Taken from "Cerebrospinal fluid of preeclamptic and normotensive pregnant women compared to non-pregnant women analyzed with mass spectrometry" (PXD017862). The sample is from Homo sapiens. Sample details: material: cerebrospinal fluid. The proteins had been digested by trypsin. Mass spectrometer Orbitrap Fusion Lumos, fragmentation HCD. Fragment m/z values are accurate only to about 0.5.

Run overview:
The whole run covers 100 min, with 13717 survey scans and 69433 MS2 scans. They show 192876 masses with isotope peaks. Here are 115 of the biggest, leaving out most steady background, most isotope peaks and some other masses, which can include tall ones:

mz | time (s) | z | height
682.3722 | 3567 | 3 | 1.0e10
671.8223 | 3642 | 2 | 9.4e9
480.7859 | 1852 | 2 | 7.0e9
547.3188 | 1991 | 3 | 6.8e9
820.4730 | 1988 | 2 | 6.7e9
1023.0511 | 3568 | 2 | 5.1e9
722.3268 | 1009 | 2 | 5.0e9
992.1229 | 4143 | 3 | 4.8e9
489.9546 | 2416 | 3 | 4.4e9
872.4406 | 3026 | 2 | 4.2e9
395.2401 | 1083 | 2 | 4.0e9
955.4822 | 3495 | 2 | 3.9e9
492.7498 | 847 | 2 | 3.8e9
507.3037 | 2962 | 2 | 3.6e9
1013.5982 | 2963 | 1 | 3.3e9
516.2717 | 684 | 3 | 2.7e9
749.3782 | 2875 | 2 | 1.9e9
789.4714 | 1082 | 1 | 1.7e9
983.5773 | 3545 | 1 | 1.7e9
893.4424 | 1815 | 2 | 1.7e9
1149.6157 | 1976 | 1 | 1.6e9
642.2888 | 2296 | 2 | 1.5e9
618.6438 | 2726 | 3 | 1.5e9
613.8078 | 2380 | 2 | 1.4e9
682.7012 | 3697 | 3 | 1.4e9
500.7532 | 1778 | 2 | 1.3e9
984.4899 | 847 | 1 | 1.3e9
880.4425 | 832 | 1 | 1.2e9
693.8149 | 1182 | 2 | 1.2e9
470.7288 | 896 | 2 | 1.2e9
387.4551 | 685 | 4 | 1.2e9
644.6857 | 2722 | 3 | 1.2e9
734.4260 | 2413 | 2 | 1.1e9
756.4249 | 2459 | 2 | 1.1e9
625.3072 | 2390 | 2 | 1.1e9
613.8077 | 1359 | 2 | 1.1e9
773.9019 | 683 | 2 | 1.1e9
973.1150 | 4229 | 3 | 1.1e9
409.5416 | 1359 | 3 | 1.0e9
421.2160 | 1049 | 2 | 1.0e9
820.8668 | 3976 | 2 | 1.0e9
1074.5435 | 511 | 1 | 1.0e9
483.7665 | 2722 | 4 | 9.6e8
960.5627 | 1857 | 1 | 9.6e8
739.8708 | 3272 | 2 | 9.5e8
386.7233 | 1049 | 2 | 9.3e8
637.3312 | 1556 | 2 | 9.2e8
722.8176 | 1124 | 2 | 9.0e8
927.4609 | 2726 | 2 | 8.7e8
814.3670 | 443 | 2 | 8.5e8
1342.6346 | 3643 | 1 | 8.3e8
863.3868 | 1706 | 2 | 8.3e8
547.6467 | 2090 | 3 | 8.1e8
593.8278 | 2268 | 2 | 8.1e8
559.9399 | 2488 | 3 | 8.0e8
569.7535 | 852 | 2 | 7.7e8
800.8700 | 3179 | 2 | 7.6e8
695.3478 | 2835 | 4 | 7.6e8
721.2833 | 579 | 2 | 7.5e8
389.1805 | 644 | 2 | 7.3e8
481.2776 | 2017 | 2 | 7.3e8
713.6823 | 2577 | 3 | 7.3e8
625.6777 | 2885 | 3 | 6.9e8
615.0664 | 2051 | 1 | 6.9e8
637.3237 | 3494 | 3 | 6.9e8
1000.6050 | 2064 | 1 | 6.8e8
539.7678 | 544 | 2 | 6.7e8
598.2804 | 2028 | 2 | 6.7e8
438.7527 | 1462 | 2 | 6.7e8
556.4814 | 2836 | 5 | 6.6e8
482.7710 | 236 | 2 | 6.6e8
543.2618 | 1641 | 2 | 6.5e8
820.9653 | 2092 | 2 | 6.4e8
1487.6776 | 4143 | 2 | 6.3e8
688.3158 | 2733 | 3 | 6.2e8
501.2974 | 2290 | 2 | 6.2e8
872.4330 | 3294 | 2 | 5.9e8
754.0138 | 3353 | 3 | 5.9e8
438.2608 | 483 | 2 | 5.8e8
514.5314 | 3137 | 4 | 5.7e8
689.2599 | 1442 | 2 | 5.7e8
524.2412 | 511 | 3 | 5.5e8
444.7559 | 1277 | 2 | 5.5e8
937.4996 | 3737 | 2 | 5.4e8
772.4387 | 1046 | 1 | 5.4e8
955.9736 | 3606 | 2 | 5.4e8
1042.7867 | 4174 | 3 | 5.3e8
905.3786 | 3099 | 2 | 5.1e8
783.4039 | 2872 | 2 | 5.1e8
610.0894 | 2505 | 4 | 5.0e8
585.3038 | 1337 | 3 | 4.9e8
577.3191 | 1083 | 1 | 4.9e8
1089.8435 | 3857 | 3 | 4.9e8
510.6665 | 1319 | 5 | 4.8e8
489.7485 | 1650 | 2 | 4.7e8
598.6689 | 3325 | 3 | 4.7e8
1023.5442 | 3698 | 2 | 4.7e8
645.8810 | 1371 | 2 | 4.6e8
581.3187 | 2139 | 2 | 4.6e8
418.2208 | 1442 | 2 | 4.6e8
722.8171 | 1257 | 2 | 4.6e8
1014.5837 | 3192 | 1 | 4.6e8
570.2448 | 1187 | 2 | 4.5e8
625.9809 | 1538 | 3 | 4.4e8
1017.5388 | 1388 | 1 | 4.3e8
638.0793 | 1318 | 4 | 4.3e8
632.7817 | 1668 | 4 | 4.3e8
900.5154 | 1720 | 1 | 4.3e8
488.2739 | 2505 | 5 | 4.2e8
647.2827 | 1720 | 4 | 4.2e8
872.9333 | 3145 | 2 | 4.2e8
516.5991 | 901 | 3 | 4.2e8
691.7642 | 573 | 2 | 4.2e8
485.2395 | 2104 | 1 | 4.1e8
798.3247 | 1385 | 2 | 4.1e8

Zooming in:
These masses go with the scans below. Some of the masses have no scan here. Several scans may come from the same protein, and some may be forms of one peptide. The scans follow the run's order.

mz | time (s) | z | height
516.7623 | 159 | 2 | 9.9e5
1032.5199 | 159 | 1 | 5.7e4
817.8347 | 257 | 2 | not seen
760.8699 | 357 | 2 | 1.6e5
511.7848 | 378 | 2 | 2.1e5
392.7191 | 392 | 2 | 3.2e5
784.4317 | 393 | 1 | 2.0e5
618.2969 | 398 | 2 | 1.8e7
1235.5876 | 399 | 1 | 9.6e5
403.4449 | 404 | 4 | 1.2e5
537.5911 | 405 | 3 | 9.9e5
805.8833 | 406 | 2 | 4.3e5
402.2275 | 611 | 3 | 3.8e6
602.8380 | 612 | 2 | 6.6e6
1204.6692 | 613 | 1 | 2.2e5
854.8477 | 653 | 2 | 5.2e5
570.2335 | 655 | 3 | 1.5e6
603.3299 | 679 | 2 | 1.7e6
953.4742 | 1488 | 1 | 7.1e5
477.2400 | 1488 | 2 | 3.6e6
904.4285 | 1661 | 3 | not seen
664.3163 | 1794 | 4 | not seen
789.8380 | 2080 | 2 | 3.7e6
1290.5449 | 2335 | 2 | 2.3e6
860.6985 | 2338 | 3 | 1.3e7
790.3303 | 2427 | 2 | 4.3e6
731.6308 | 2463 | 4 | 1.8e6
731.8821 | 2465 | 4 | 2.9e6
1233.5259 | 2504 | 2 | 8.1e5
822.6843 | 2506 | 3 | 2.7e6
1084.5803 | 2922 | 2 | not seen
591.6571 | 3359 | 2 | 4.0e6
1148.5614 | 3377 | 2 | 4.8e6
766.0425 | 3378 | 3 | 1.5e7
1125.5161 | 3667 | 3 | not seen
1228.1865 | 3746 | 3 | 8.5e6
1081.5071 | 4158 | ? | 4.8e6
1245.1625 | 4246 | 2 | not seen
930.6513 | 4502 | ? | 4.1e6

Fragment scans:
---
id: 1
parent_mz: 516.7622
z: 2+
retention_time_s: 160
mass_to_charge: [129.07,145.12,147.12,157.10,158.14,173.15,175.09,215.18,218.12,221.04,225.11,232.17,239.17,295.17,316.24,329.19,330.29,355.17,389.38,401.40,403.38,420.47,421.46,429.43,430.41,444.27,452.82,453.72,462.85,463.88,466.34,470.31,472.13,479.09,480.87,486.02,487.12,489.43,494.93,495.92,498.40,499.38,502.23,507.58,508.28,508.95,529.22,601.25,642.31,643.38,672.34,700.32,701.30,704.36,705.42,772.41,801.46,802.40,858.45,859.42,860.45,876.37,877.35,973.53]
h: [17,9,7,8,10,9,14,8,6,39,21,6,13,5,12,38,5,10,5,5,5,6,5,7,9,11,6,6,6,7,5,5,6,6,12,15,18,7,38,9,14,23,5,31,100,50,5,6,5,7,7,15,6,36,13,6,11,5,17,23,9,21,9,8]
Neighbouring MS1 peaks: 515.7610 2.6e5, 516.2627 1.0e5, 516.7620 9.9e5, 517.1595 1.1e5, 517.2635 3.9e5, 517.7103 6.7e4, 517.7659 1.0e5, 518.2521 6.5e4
Peaks accounted for:
175.09: y_1
232.17: y_2
704.36: y_8
876.37: y_10
329.19: b_3
487.12: b_5
601.25: b_7
700.32: b_8
801.46: b_9
858.45: b_10
157.10: y_1-H2O
158.14: y_1-NH3
215.18: y_2-NH3
316.24: y_3-NH3
529.22: y_6-NH3
859.42: y_10-NH3
470.31: b_5-NH3
129.07: a_1
672.34: a_8
507.58: prec-H2O++
701.30: b_8 iso1
705.42: y_8 iso1
860.45: y_10-NH3 iso1
877.35: y_10 iso1
Peptide: RGDGTGGVTGR (almost certain)
From: Pregnancy-specific beta-1-glycoprotein 7 (PSG7, Q13046)

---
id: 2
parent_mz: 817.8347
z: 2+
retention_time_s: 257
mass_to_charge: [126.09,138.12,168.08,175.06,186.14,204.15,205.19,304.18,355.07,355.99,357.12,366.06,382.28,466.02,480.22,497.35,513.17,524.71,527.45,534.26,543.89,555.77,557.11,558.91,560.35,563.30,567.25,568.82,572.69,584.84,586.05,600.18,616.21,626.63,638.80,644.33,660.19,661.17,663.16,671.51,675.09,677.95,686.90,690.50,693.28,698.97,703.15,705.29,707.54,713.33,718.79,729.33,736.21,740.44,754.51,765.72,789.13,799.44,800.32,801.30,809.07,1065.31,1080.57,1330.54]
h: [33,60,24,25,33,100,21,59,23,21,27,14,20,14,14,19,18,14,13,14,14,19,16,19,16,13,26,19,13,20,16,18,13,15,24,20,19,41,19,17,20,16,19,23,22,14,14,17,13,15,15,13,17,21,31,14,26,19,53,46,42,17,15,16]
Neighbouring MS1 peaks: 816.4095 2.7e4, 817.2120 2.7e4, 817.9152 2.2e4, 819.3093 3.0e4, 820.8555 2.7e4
Peaks accounted for:
175.06: y_1
304.18: y_2
534.26: y_4
663.16: y_5
382.28: b_4
497.35: b_5
713.33: b_7
1330.54: b_12
480.22: b_5-NH3
567.25: b_6-NH3
Peptide: RPAGDSEEEEDDER as its M+1 isotope (almost certain)
From: Transmembrane protein 132D (TMEM132D, Q14C87)

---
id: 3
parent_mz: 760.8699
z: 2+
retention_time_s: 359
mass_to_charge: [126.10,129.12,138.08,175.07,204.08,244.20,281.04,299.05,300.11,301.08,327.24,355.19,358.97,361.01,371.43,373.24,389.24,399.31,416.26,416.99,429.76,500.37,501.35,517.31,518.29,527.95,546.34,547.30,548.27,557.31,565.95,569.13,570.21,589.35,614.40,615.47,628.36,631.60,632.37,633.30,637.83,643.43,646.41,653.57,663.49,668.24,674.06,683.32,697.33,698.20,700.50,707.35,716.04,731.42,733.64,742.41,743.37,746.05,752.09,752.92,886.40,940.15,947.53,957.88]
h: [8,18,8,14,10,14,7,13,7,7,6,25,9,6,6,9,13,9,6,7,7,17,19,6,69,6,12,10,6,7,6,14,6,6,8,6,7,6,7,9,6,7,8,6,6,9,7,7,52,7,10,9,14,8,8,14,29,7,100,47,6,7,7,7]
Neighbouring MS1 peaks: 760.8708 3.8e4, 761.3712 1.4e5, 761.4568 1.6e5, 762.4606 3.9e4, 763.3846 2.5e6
Peaks accounted for:
175.07: y_1
373.24: y_3
547.30: y_5
697.33: y_12++
501.35: b_4
355.19: y_3-H2O
752.09: prec-H2O++
Peptide: QRESSQEQ[+0.9840]SSVVR (more likely than not); alternatively QRESSQ[+0.9840]EQSSVVR (less likely)
Localization is not certain.
From: Kallikrein-6 (KLK6, Q92876)

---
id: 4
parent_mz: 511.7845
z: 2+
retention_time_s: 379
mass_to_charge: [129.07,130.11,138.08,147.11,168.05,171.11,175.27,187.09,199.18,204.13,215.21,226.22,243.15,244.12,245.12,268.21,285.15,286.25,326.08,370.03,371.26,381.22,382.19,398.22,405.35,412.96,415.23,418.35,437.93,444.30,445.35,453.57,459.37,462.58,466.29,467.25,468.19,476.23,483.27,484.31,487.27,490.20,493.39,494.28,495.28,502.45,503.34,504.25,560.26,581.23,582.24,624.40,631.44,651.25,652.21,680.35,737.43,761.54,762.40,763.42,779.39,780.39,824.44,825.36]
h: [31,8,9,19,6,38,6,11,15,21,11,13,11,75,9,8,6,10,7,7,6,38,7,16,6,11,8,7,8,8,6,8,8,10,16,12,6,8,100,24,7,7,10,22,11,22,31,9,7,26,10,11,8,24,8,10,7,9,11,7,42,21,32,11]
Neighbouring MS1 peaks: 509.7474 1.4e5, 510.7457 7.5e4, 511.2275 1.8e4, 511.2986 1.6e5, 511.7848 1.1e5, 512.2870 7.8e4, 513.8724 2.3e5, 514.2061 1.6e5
Peaks accounted for:
147.11: y_1
244.12: y_2
487.27: y_4
624.40: y_5
737.43: y_6
824.44: y_7
412.96: y_7++
199.18: b_2
286.25: b_3
779.39: b_7
129.07: y_1-H2O
226.22: y_2-H2O
268.21: b_3-H2O
381.22: b_4-H2O
762.40: b_7-NH3
171.11: a_2
382.19: b_4-H2O iso1
763.42: b_7-NH3 iso1
780.39: b_7 iso1
825.36: y_7 iso1
Peptide: VVSIHQDPK (almost certain)
From: Transmembrane protein 132D (TMEM132D, Q14C87)

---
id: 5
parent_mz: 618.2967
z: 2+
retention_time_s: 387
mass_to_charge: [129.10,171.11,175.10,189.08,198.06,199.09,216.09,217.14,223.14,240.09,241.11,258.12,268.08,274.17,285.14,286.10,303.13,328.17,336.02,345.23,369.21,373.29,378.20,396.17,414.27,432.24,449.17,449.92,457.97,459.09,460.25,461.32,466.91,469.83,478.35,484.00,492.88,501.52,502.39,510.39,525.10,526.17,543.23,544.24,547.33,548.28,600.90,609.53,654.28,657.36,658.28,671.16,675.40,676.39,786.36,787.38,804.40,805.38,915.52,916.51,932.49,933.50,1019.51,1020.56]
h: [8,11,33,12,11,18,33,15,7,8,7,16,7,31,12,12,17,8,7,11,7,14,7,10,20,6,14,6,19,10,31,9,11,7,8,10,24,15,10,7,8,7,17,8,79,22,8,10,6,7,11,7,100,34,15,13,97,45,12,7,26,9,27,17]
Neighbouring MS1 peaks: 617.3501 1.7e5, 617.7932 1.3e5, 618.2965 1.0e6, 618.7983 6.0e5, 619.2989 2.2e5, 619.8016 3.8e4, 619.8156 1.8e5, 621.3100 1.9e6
Peaks accounted for:
175.10: y_1
274.17: y_2
373.29: y_3
460.25: y_4
547.33: y_5
675.40: y_6
804.40: y_7
932.49: y_8
466.91: y_8++
1019.51: y_9
510.39: y_9++
432.24: b_4
657.36: y_6-H2O
199.09: b_2-H2O
543.23: b_5-H2O
671.16: b_6-H2O
189.08: a_2
609.53: prec-H2O++
461.32: y_4 iso1
548.28: y_5 iso1
676.39: y_6 iso1
805.38: y_7 iso1
933.50: y_8 iso1
1020.56: y_9 iso1
Peptide: ESSQEQSSVVR (almost certain)
From: Kallikrein-6 (KLK6, Q92876)

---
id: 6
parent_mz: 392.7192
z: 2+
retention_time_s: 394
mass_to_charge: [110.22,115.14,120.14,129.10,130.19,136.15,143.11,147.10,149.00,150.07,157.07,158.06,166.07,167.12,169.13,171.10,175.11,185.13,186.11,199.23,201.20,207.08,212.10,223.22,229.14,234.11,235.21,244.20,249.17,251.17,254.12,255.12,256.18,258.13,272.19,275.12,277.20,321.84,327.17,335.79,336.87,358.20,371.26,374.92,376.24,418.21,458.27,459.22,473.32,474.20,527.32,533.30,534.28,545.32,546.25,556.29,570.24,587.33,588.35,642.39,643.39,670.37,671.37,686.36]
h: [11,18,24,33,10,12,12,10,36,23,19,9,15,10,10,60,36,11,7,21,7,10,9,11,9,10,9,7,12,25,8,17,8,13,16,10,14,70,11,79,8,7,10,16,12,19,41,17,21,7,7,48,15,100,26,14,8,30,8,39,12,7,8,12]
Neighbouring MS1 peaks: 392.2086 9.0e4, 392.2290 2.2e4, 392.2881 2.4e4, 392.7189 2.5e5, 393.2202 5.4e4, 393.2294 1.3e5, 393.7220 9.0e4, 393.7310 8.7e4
Peaks accounted for:
175.11: y_1
272.19: y_2
371.26: y_3
458.27: y_4
545.32: y_5
642.39: y_6
321.84: y_6++
143.11: b_2
327.17: b_4
254.12: y_2-H2O
255.12: y_2-NH3
527.32: y_5-H2O
115.14: a_2
212.10: a_3
459.22: y_4 iso1
546.25: y_5 iso1
643.39: y_6 iso1
Peptide: AAPSSVPR (almost certain)
From: Receptor-type tyrosine-protein phosphatase N2 (PTPRN2, Q92932)

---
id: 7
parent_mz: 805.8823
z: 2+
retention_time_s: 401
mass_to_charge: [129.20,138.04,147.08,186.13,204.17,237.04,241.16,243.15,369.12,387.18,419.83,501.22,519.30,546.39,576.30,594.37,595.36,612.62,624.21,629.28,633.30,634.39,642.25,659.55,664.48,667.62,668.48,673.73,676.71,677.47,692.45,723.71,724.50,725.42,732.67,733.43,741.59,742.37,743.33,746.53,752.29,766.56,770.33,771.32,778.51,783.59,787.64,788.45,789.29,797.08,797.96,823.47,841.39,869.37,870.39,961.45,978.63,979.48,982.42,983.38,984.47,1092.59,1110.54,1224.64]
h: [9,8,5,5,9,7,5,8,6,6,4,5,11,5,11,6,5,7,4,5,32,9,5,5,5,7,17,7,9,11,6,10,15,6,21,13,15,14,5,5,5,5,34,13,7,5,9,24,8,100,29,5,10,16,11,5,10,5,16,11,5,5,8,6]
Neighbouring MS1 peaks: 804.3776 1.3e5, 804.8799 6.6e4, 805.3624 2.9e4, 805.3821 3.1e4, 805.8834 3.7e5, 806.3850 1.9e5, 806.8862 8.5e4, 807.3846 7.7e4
Peaks accounted for:
147.08: y_1
519.30: y_4
576.30: y_5
633.30: y_6
770.33: y_7
869.37: y_8
982.42: y_9
1110.54: y_10
1224.64: y_11
676.71: y_12++
741.59: y_13++
387.18: b_3
629.28: b_5
742.37: b_6
841.39: b_7
978.63: b_8
129.20: y_1-H2O
752.29: y_7-H2O
241.16: b_2-H2O
369.12: b_3-H2O
823.47: b_7-H2O
961.45: b_8-NH3
724.50: b_6-H2O or b_13-NH3++
797.08: prec-H2O++
634.39: y_6 iso1
743.33: b_6 iso1
771.32: y_7 iso1
870.39: y_8 iso1
979.48: b_8 iso1
983.38: y_9 iso1
Peptide: EEQNKLVHGGPC[+57.0215]DK (almost certain)
From: Kallikrein-6 (KLK6, Q92876)

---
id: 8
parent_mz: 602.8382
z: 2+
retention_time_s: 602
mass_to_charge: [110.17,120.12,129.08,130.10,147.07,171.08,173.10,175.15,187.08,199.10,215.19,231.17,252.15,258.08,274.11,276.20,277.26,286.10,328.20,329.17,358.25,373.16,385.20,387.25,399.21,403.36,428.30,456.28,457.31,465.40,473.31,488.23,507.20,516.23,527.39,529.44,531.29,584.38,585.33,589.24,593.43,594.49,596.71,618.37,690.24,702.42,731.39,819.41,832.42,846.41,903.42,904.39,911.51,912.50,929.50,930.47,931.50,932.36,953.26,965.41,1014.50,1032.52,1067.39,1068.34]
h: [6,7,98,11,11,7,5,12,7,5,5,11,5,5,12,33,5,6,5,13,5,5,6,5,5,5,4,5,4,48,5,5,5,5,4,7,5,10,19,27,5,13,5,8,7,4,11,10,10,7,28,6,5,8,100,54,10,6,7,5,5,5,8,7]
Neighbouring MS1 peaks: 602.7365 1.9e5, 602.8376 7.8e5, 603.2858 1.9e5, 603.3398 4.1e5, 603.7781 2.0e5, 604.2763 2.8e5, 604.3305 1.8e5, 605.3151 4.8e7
Peaks accounted for:
147.07: y_1
403.36: y_3
531.29: y_4
618.37: y_5
731.39: y_6
832.42: y_7
929.50: y_8
465.40: y_8++
529.44: y_9++
276.20: b_2
373.16: b_3
129.08: y_1-H2O
385.20: y_3-H2O
911.51: y_8-H2O
456.28: b_4-H2O
Peptide: FKPTLSQQQK (almost certain)
From: Inter-alpha-trypsin inhibitor heavy chain H4 (ITIH4, Q14624)

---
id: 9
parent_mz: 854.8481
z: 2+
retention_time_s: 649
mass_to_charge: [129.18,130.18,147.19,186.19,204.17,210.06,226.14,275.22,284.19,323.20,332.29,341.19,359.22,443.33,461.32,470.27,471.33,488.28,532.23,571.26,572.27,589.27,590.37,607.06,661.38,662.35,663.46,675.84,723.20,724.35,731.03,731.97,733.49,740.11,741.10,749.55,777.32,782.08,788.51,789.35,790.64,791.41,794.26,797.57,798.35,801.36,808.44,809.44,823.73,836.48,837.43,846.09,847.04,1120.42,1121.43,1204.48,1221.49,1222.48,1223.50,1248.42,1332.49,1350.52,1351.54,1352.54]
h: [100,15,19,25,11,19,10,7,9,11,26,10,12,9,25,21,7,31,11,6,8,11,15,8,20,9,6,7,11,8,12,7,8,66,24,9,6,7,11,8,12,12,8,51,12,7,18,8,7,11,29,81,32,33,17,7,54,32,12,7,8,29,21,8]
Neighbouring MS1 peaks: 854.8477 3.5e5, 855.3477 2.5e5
Peaks accounted for:
147.19: y_1
275.22: y_2
332.29: y_3
461.32: y_4
661.38: y_6
1248.42: b_12
129.18: y_1-H2O
443.33: y_4-H2O
846.09: prec-H2O++
662.35: y_6 iso1
Peptide: CNMSSDGSEHSLEGQK (highly likely)
From: Receptor-type tyrosine-protein phosphatase zeta (PTPRZ1, P23471)

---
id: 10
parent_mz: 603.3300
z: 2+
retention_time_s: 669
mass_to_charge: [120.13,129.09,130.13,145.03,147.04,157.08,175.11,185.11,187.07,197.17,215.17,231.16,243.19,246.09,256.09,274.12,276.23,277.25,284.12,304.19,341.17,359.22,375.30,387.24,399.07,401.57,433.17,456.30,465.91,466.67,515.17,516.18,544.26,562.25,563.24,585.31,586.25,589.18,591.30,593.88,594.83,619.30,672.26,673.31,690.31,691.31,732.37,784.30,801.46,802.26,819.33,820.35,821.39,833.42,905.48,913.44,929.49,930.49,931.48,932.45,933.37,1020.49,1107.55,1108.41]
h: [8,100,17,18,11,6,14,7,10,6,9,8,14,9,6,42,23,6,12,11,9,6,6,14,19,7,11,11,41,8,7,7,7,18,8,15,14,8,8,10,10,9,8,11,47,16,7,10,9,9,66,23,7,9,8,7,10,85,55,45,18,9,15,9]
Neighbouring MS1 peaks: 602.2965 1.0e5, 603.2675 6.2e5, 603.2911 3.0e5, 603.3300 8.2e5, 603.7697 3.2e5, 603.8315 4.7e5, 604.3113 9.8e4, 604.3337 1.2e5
Peaks accounted for:
147.04: y_1
619.30: y_5
732.37: y_6
833.42: y_7
930.49: y_8
129.09: y_1-H2O
387.24: y_3-NH3
515.17: y_4-NH3
456.30: b_4-H2O
784.30: b_7-H2O
276.23: y_2 or b_2
465.91: y_8++ or b_8++
931.48: y_8 iso1
Peptide: FKPTLSQQQ[+0.9840]K (about even); alternatively FKPTLSQQ[+0.9840]QK (about even)
Localization is not certain.
From: Inter-alpha-trypsin inhibitor heavy chain H4 (ITIH4, Q14624)

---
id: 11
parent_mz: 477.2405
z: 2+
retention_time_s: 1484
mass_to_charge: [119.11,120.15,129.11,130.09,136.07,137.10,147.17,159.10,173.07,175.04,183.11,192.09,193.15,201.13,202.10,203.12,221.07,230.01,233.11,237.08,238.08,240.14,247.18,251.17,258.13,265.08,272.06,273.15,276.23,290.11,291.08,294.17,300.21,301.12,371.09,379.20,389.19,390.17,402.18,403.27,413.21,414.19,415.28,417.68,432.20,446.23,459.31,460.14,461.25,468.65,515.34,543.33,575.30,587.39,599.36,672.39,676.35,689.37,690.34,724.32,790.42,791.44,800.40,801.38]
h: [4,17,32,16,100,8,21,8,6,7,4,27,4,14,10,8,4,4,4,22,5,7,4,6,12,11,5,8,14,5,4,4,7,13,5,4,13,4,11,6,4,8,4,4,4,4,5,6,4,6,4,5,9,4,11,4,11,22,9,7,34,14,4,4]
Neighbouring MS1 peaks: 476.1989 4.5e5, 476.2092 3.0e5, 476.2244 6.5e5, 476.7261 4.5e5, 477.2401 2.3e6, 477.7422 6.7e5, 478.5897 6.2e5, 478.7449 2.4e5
Peaks accounted for:
147.17: y_1
276.23: y_2
389.19: y_3
575.30: y_4
689.37: y_5
790.42: y_6
265.08: b_2
379.20: b_3
129.11: y_1-H2O
258.13: y_2-H2O
672.39: y_5-NH3
247.18: b_2-H2O
237.08: a_2
159.10: imm W
390.17: y_3 iso1
690.34: y_5 iso1
791.44: y_6 iso1
Peptide: YTNWIQ[+0.9840]K (almost certain)
From: Kallikrein-6 (KLK6, Q92876)

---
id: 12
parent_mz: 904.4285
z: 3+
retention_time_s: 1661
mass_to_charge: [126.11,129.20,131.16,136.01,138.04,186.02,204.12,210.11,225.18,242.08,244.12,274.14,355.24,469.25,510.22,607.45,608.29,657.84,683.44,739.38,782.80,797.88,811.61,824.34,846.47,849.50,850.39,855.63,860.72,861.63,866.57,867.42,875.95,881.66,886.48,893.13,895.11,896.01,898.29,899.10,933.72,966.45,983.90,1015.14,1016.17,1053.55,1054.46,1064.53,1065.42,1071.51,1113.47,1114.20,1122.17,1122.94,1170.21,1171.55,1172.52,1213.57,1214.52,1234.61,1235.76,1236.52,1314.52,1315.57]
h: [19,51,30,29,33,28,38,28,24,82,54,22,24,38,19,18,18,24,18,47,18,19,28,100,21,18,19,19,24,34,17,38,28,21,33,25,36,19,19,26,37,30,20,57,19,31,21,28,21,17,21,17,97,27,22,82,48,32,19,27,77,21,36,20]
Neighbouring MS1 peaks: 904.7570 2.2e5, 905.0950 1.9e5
Peaks accounted for:
244.12: y_2
510.22: y_4
867.42: y_7
966.45: y_8
1053.55: y_9
1213.57: y_10
607.45: y_10++
1314.52: y_11
657.84: y_11++
782.80: y_13++
811.61: y_14++
875.95: y_15++
933.72: y_16++
1015.14: y_17++
1064.53: y_18++
1122.17: y_19++
1171.55: y_20++
1235.76: y_21++
824.34: y_21+++
242.08: b_2
469.25: b_4
683.44: b_6
846.47: b_7
1170.21: b_20++
355.24: y_3-H2O
850.39: y_7-NH3
225.18: b_2-NH3
739.38: y_6 or y_12++
1234.61: b_11 or b_21++
136.01: imm Y
1054.46: y_9 iso1
1214.52: y_10 iso1
1315.57: y_11 iso1
Peptide: IQKVDVYDEGSYTC[+57.0215]SVQTQHEPK (almost certain)
From: Limbic system-associated membrane protein (LSAMP, Q13449)

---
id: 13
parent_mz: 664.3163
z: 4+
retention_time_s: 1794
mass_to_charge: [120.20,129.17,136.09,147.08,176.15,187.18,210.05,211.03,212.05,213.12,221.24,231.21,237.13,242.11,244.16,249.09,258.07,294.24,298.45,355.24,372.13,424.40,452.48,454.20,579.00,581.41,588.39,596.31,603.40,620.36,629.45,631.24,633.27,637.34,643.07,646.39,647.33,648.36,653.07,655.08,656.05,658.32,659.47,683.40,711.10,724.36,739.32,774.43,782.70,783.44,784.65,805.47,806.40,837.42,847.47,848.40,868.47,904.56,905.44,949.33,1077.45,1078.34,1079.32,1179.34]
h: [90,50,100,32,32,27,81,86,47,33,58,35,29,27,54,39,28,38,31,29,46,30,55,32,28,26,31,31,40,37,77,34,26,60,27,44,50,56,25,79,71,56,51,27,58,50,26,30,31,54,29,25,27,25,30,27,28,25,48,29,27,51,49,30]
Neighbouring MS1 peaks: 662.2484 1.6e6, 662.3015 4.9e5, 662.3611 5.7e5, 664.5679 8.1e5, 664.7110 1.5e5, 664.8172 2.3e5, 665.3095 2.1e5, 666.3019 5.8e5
Compared with scan 12, the neutral mass is about 57.03 Da lighter. Shared peaks include that scan's b_2, b_6 and y_2. Moved by the same mass, divided by the ion's charge: that scan's y_10++ to 579.00, y_11++ to 629.45, y_14++ to 782.70, y_15++ to 847.47, y_21+++ to 805.47.
Peaks accounted for:
147.08: y_1
244.16: y_2
187.18: y_3++
739.32: y_6
579.00: y_10++
629.45: y_11++
711.10: y_12++
782.70: y_14++
847.47: y_15++
658.32: y_17+++
805.47: y_21+++
242.11: b_2
683.40: b_6
129.17: y_1-H2O
355.24: y_3-H2O
949.33: y_8-NH3 or b_17-H2O++
136.09: imm Y
Peptide: IQKVDVYDEGSYTCSVQTQHEPK (almost certain)
From: Limbic system-associated membrane protein (LSAMP, Q13449)

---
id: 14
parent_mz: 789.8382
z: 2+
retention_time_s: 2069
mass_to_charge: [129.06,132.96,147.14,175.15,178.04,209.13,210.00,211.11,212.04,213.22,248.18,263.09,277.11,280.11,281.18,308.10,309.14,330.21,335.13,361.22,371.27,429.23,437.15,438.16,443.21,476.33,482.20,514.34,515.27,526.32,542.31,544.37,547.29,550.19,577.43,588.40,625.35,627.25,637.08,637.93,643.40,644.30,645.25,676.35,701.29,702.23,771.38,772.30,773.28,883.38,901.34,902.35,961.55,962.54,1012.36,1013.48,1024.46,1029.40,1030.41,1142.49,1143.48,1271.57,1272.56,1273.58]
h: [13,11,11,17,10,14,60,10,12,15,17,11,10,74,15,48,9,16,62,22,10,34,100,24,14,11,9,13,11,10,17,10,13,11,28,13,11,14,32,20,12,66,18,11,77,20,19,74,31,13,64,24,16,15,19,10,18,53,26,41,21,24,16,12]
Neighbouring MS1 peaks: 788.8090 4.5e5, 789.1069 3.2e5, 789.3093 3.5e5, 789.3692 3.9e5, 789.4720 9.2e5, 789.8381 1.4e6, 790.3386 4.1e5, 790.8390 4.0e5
Peaks accounted for:
175.15: y_1
335.13: y_2
547.29: y_4
644.30: y_5
701.29: y_6
772.30: y_7
901.34: y_8
1029.40: y_9
1142.49: y_10
1271.57: y_11
308.10: b_2
437.15: b_3
550.19: b_4
883.38: y_8-H2O
1012.36: y_9-NH3
132.96: a_1
280.11: a_2
627.25: y_5-NH3 or y_11-H2O++
438.16: b_3 iso1
645.25: y_5 iso1
702.23: y_6 iso1
773.28: y_7 iso1
902.35: y_8 iso1
1013.48: y_9-NH3 iso1
1030.41: y_9 iso1
1143.48: y_10 iso1
1272.56: y_11 iso1
Peptide: C[+57.0215]FELQEAGPPDC[+57.0215]R (almost certain)
From: Autotaxin (ENPP2, Q13822)

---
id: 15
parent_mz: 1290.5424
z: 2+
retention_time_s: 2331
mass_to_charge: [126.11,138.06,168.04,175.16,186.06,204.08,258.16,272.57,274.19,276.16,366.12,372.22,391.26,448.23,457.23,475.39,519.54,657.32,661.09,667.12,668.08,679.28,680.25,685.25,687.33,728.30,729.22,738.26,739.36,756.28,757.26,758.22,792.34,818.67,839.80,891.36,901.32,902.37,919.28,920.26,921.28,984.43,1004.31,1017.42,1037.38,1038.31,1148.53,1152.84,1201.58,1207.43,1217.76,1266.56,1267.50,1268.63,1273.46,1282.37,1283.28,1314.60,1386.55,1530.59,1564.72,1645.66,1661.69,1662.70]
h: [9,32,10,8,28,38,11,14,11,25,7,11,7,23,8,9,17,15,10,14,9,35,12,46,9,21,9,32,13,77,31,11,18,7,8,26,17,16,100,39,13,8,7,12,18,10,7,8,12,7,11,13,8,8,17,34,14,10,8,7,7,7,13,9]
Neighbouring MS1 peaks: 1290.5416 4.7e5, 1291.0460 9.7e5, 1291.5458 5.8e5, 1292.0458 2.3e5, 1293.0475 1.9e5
Peaks accounted for:
276.16: y_2
391.26: y_3
448.23: y_4
679.28: y_6
792.34: y_7
1037.38: y_9
1266.56: y_11
1564.72: y_14
1661.69: y_15
685.25: b_5
756.28: b_6
919.28: b_7
1201.58: b_10
1314.60: b_11
258.16: y_2-H2O
1148.53: y_10-NH3
667.12: b_5-H2O
738.26: b_6-H2O
901.32: b_7-H2O
657.32: a_5
728.30: a_6
891.36: a_7
1282.37: prec-NH3++
680.25: y_6 iso1
739.36: b_6-H2O iso1
757.26: b_6 iso1
920.26: b_7 iso1
1038.31: y_9 iso1
1267.50: y_11 iso1
1662.70: y_15 iso1
Peptide: EEC[+57.0215]EHAYPGQITQNMLC[+57.0215]AGDEK (almost certain)
From: Kallikrein-6 (KLK6, Q92876)

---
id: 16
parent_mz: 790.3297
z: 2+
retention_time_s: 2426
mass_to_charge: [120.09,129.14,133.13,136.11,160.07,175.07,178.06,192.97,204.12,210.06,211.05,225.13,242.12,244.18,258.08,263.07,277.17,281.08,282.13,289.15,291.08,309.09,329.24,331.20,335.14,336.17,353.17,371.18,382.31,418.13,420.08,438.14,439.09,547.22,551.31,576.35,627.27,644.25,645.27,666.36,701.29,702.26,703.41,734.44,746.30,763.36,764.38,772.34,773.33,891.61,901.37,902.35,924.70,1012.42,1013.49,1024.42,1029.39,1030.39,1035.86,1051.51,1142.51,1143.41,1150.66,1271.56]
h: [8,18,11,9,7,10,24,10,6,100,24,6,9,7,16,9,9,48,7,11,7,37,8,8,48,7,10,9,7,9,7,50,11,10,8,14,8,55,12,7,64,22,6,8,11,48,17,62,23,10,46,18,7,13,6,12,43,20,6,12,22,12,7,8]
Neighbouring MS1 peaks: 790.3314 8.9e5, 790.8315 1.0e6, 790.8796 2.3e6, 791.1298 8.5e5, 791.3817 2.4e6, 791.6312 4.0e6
Peaks accounted for: none made
Peptide: unidentified

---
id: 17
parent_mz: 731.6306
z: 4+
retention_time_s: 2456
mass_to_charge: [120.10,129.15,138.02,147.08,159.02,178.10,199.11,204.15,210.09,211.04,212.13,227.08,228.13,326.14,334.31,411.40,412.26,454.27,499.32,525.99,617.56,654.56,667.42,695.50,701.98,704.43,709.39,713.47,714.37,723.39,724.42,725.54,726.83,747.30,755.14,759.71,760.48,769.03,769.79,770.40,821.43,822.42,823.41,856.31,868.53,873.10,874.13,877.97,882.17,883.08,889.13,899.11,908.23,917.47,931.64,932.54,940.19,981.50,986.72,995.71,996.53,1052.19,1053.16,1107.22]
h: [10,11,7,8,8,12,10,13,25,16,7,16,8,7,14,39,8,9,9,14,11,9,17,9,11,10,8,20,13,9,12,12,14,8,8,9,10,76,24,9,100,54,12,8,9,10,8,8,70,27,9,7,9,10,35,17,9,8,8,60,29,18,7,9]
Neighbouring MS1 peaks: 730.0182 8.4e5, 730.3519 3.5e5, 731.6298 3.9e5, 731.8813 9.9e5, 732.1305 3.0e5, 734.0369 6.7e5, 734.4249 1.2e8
Peaks accounted for:
499.32: y_4
667.42: y_6
334.31: y_6++
724.42: y_7
821.43: y_8
411.40: y_8++
713.47: b_8
654.56: b_13++
769.03: b_15++
882.17: b_17++
931.64: b_18++
995.71: b_19++
1052.19: b_20++
701.98: b_20+++
986.72: b_19-H2O++
917.47: y_9-NH3 or b_27+++
822.42: y_8 iso1
Peptide: HGSGESSAPLRVETQPEVQLPGPAPNLR (highly likely)
From: Neogenin (NEO1, Q92859)

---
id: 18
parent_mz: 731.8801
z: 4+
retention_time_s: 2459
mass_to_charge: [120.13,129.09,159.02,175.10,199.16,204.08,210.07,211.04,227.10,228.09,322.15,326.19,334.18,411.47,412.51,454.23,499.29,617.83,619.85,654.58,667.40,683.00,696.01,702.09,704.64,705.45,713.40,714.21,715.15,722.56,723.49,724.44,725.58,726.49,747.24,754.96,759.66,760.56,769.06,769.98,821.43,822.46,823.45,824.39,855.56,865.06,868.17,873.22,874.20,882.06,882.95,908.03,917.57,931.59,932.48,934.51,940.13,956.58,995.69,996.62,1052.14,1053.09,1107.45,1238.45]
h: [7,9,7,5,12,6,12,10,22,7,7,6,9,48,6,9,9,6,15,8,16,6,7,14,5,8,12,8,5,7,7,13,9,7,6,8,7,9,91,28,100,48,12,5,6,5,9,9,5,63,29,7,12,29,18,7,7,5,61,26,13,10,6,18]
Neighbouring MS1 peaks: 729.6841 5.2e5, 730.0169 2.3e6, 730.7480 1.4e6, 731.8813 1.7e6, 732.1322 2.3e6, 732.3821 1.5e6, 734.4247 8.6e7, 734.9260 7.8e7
Peaks accounted for:
175.10: y_1
499.29: y_4
667.40: y_6
334.18: y_6++
724.44: y_7
821.43: y_8
411.47: y_8++
934.51: y_9
713.40: b_8
654.58: b_13++
769.06: b_15++
882.06: b_17++
931.59: b_18++
995.69: b_19++
1052.14: b_20++
702.09: b_20+++
873.22: b_17-H2O++ or y_16++
917.57: y_9-NH3 or b_27+++
822.46: y_8 iso1
Peptide: HGSGESSAPLRVETQPEVQLPGPAPNLR as its M+1 isotope (about even)
From: Neogenin (NEO1, Q92859), if the peptide is right

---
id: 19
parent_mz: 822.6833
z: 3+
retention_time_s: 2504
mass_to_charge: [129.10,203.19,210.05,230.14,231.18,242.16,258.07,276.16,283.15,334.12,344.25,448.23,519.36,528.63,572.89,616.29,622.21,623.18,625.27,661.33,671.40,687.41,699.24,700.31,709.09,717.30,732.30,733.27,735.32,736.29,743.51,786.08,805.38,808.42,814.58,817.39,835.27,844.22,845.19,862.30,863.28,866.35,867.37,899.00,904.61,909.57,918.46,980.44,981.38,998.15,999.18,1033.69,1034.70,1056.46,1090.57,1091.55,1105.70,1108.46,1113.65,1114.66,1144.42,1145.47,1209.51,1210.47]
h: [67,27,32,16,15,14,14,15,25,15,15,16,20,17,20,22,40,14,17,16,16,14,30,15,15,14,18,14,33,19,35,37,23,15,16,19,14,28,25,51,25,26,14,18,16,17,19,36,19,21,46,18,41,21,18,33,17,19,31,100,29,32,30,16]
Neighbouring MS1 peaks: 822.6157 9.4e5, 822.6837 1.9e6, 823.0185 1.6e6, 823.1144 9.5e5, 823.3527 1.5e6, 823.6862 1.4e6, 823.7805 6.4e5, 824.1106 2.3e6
Peaks accounted for:
276.16: y_2
448.23: y_4
519.36: y_5
622.21: y_6
735.32: y_7
866.35: y_8
980.44: y_9
1108.46: y_10
1209.51: y_11
699.24: b_6
862.30: b_7
1144.42: b_10
572.89: b_10++
743.51: b_13++
129.10: y_1-H2O
844.22: b_7-H2O
334.12: a_3
623.18: y_6 iso1
700.31: b_6 iso1
736.29: y_7 iso1
863.28: b_7 iso1
867.37: y_8 iso1
981.38: y_9 iso1
1210.47: y_11 iso1
Peptide: EECEHAYPGQITQNMLCAGDEK (almost certain)
From: Kallikrein-6 (KLK6, Q92876)

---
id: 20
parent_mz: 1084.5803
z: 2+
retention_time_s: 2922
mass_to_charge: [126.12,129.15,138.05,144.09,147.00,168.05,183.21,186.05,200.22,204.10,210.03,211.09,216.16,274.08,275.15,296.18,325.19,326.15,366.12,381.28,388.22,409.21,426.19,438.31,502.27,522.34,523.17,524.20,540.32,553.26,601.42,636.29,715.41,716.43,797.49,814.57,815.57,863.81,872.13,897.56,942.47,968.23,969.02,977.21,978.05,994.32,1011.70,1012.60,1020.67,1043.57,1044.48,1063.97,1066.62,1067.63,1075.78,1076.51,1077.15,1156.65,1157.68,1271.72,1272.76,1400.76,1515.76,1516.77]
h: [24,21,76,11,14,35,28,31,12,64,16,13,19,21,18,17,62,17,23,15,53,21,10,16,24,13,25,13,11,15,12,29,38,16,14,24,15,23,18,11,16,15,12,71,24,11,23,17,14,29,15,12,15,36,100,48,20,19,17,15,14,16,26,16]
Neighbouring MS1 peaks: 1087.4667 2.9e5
Peaks accounted for:
147.00: y_1
275.15: y_2
388.22: y_3
502.27: y_4
601.42: y_5
715.41: y_6
814.57: y_7
942.47: y_8
1043.57: y_9
1156.65: y_10
1271.72: y_11
1400.76: y_12
1515.76: y_13
872.13: y_15++
977.21: y_17++
1020.67: y_18++
216.16: b_2
426.19: b_4
540.32: b_5
797.49: y_7-NH3
296.18: b_3-NH3
409.21: b_4-NH3
523.17: b_5-NH3
636.29: b_6-NH3
994.32: b_9-H2O
522.34: y_9++ or b_5-H2O
1011.70: b_18++ or y_18-H2O++
1075.78: prec-H2O++
1076.51: prec-NH3++
716.43: y_6 iso1
815.57: y_7 iso1
1044.48: y_9 iso1
1157.68: y_10 iso1
1272.76: y_11 iso1
1516.77: y_13 iso1
Peptide: QSPINIDEDLTQVNVNLKK (almost certain)
From: Receptor-type tyrosine-protein phosphatase zeta (PTPRZ1, P23471)

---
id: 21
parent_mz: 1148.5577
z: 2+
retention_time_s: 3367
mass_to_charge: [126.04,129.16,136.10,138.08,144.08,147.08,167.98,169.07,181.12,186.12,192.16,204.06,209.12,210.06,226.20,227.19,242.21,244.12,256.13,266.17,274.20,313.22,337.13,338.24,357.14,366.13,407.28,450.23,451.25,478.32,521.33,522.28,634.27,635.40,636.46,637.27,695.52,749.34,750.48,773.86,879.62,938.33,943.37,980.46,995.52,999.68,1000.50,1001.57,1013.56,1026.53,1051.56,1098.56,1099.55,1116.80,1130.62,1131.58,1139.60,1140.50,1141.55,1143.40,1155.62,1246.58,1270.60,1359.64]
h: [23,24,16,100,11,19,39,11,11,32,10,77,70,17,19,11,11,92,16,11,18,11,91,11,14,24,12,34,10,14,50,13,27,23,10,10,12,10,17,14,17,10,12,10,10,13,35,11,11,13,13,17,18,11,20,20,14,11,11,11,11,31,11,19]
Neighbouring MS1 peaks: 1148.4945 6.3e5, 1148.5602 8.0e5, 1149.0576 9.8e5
Peaks accounted for:
147.08: y_1
244.12: y_2
357.14: y_3
750.48: y_6
1026.53: y_8
1155.62: y_9
980.46: y_16++
209.12: b_2
337.13: b_3
450.23: b_4
521.33: b_5
634.27: b_6
749.34: b_7
1013.56: b_9
1270.60: b_11
129.16: y_1-H2O
226.20: y_2-H2O
995.52: b_9-H2O
181.12: a_2
1139.60: prec-H2O++
136.10: imm Y
451.25: b_4 iso1
522.28: b_5 iso1
Peptide: AHQLAIDTYQEFEETYIPK (almost certain)
From: Chorionic somatomammotropin hormone 1 (CSH1, P0DML2) (or a close relative)

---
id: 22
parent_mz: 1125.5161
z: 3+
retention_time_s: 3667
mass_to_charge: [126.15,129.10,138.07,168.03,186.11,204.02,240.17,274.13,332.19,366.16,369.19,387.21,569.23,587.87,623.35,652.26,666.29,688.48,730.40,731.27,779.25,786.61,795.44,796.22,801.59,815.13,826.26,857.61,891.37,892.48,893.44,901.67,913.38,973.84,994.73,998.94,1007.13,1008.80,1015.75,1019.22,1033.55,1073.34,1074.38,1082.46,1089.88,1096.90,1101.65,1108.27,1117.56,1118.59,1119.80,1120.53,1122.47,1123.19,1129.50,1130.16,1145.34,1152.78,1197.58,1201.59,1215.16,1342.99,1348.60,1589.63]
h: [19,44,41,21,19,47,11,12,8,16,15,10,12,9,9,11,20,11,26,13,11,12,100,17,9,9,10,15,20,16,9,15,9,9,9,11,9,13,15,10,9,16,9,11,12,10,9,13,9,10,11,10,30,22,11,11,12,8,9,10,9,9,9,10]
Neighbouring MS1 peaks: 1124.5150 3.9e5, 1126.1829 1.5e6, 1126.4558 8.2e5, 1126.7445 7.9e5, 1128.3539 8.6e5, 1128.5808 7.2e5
Peaks accounted for:
204.02: y_2
652.26: y_5
623.35: y_10++
1129.50: y_20++
891.37: b_7
1117.56: b_9
587.87: b_10++
1122.47: b_20++
129.10: y_1-H2O
186.11: y_2-H2O
730.40: b_13++ or y_12++
901.67: y_15++ or b_16++
1015.75: y_17++ or b_18++
Peptide: DHNC[+57.0215]HNLPEGVADLTQIDVNVQDHFWDGK as its M+1 isotope (more likely than not)
From: Scrapie-responsive protein 1 (SCRG1, O75711), if the peptide is right

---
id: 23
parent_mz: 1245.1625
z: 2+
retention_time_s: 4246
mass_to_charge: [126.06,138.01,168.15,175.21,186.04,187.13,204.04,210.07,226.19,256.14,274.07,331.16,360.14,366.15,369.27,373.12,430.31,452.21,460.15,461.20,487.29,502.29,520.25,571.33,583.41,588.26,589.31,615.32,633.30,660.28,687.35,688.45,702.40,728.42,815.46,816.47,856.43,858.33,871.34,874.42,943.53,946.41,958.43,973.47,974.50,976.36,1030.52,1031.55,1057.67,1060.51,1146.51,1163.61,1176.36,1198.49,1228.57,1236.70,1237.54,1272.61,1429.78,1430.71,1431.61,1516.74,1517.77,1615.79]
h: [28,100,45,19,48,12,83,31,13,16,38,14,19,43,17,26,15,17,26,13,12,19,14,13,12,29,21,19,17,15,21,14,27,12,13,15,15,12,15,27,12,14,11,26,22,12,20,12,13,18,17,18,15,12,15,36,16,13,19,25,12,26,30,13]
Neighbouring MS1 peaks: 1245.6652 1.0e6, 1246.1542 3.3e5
Peaks accounted for:
175.21: y_1
460.15: y_4
589.31: y_5
702.40: y_6
815.46: y_7
943.53: y_8
1030.52: y_9
1429.78: y_13
1516.74: y_14
1615.79: y_15
331.16: b_3
430.31: b_4
660.28: b_6
874.42: b_8
973.47: b_9
1060.51: b_10
571.33: y_5-H2O
856.43: b_8-H2O
1031.55: y_9 iso1
1517.77: y_14 iso1
Peptide: KSDVTETLVSGTQLSQLIEGLDR (almost certain)
From: Neogenin (NEO1, Q92859)

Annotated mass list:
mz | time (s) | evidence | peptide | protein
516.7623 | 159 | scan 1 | RGDGTGGVTGR | PSG7
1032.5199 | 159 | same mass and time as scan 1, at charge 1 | RGDGTGGVTGR | PSG7
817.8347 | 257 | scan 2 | RPAGDSEEEEDDER as its M+1 isotope | TMEM132D
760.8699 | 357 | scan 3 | QRESSQEQ[+0.9840]SSVVR (site uncertain) | KLK6
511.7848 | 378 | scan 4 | VVSIHQDPK | TMEM132D
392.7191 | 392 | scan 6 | AAPSSVPR | PTPRN2
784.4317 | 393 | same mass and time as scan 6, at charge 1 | AAPSSVPR | PTPRN2
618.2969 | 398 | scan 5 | ESSQEQSSVVR | KLK6
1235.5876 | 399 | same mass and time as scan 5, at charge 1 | ESSQEQSSVVR | KLK6
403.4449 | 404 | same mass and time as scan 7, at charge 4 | EEQNKLVHGGPC[+57.0215]DK | KLK6
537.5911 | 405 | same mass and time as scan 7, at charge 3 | EEQNKLVHGGPC[+57.0215]DK | KLK6
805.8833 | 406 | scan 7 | EEQNKLVHGGPC[+57.0215]DK | KLK6
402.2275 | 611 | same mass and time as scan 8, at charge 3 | FKPTLSQQQK | ITIH4
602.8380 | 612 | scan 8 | FKPTLSQQQK | ITIH4
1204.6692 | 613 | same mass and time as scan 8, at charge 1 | FKPTLSQQQK | ITIH4
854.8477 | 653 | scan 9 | CNMSSDGSEHSLEGQK | PTPRZ1
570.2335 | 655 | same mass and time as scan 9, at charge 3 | CNMSSDGSEHSLEGQK | PTPRZ1
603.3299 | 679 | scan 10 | FKPTLSQQQ[+0.9840]K (site uncertain) | ITIH4
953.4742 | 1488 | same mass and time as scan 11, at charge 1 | YTNWIQ[+0.9840]K | KLK6
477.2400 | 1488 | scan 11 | YTNWIQ[+0.9840]K | KLK6
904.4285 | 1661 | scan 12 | IQKVDVYDEGSYTC[+57.0215]SVQTQHEPK | LSAMP
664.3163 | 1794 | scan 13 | IQKVDVYDEGSYTCSVQTQHEPK | LSAMP
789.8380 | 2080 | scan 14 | C[+57.0215]FELQEAGPPDC[+57.0215]R | ENPP2
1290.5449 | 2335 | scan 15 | EEC[+57.0215]EHAYPGQITQNMLC[+57.0215]AGDEK | KLK6
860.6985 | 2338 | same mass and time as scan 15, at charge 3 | EEC[+57.0215]EHAYPGQITQNMLC[+57.0215]AGDEK | KLK6
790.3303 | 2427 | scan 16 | no label | -
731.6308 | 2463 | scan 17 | HGSGESSAPLRVETQPEVQLPGPAPNLR | NEO1
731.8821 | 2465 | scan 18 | HGSGESSAPLRVETQPEVQLPGPAPNLR as its M+1 isotope (only a guess) | NEO1, if the peptide is right
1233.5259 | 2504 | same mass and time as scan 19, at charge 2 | EECEHAYPGQITQNMLCAGDEK | KLK6
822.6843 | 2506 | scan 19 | EECEHAYPGQITQNMLCAGDEK | KLK6
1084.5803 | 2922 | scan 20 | QSPINIDEDLTQVNVNLKK | PTPRZ1
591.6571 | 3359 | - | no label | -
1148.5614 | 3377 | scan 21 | AHQLAIDTYQEFEETYIPK | CSH1 (or a close relative)
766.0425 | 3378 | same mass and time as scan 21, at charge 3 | AHQLAIDTYQEFEETYIPK | CSH1 (or a close relative)
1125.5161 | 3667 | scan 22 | DHNC[+57.0215]HNLPEGVADLTQIDVNVQDHFWDGK as its M+1 isotope (uncertain) | SCRG1, if the peptide is right
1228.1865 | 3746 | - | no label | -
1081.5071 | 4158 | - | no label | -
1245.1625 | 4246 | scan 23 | KSDVTETLVSGTQLSQLIEGLDR | NEO1
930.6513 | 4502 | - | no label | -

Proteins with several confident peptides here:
- Scans 2 and 4: 2 peptides of Transmembrane protein 132D (TMEM132D, Q14C87). These scans cover residues 550-563 and 742-750 of its 1099 residues.
- Scans 3, 5, 7, 11, 15 and 19: 5 peptides of Kallikrein-6 (KLK6, Q92876). These scans cover residues 17-30, 79-91, 166-187 and 233-239 of its 244 residues.
- Scans 9 and 20: 2 peptides of Receptor-type tyrosine-protein phosphatase zeta (PTPRZ1, P23471). These scans cover residues 61-79 and 133-148 of its 2315 residues.
- Scans 17 and 23: 2 peptides of Neogenin (NEO1, Q92859). These scans cover residues 519-546 and 679-701 of its 1461 residues. Scan 18 may belong here too.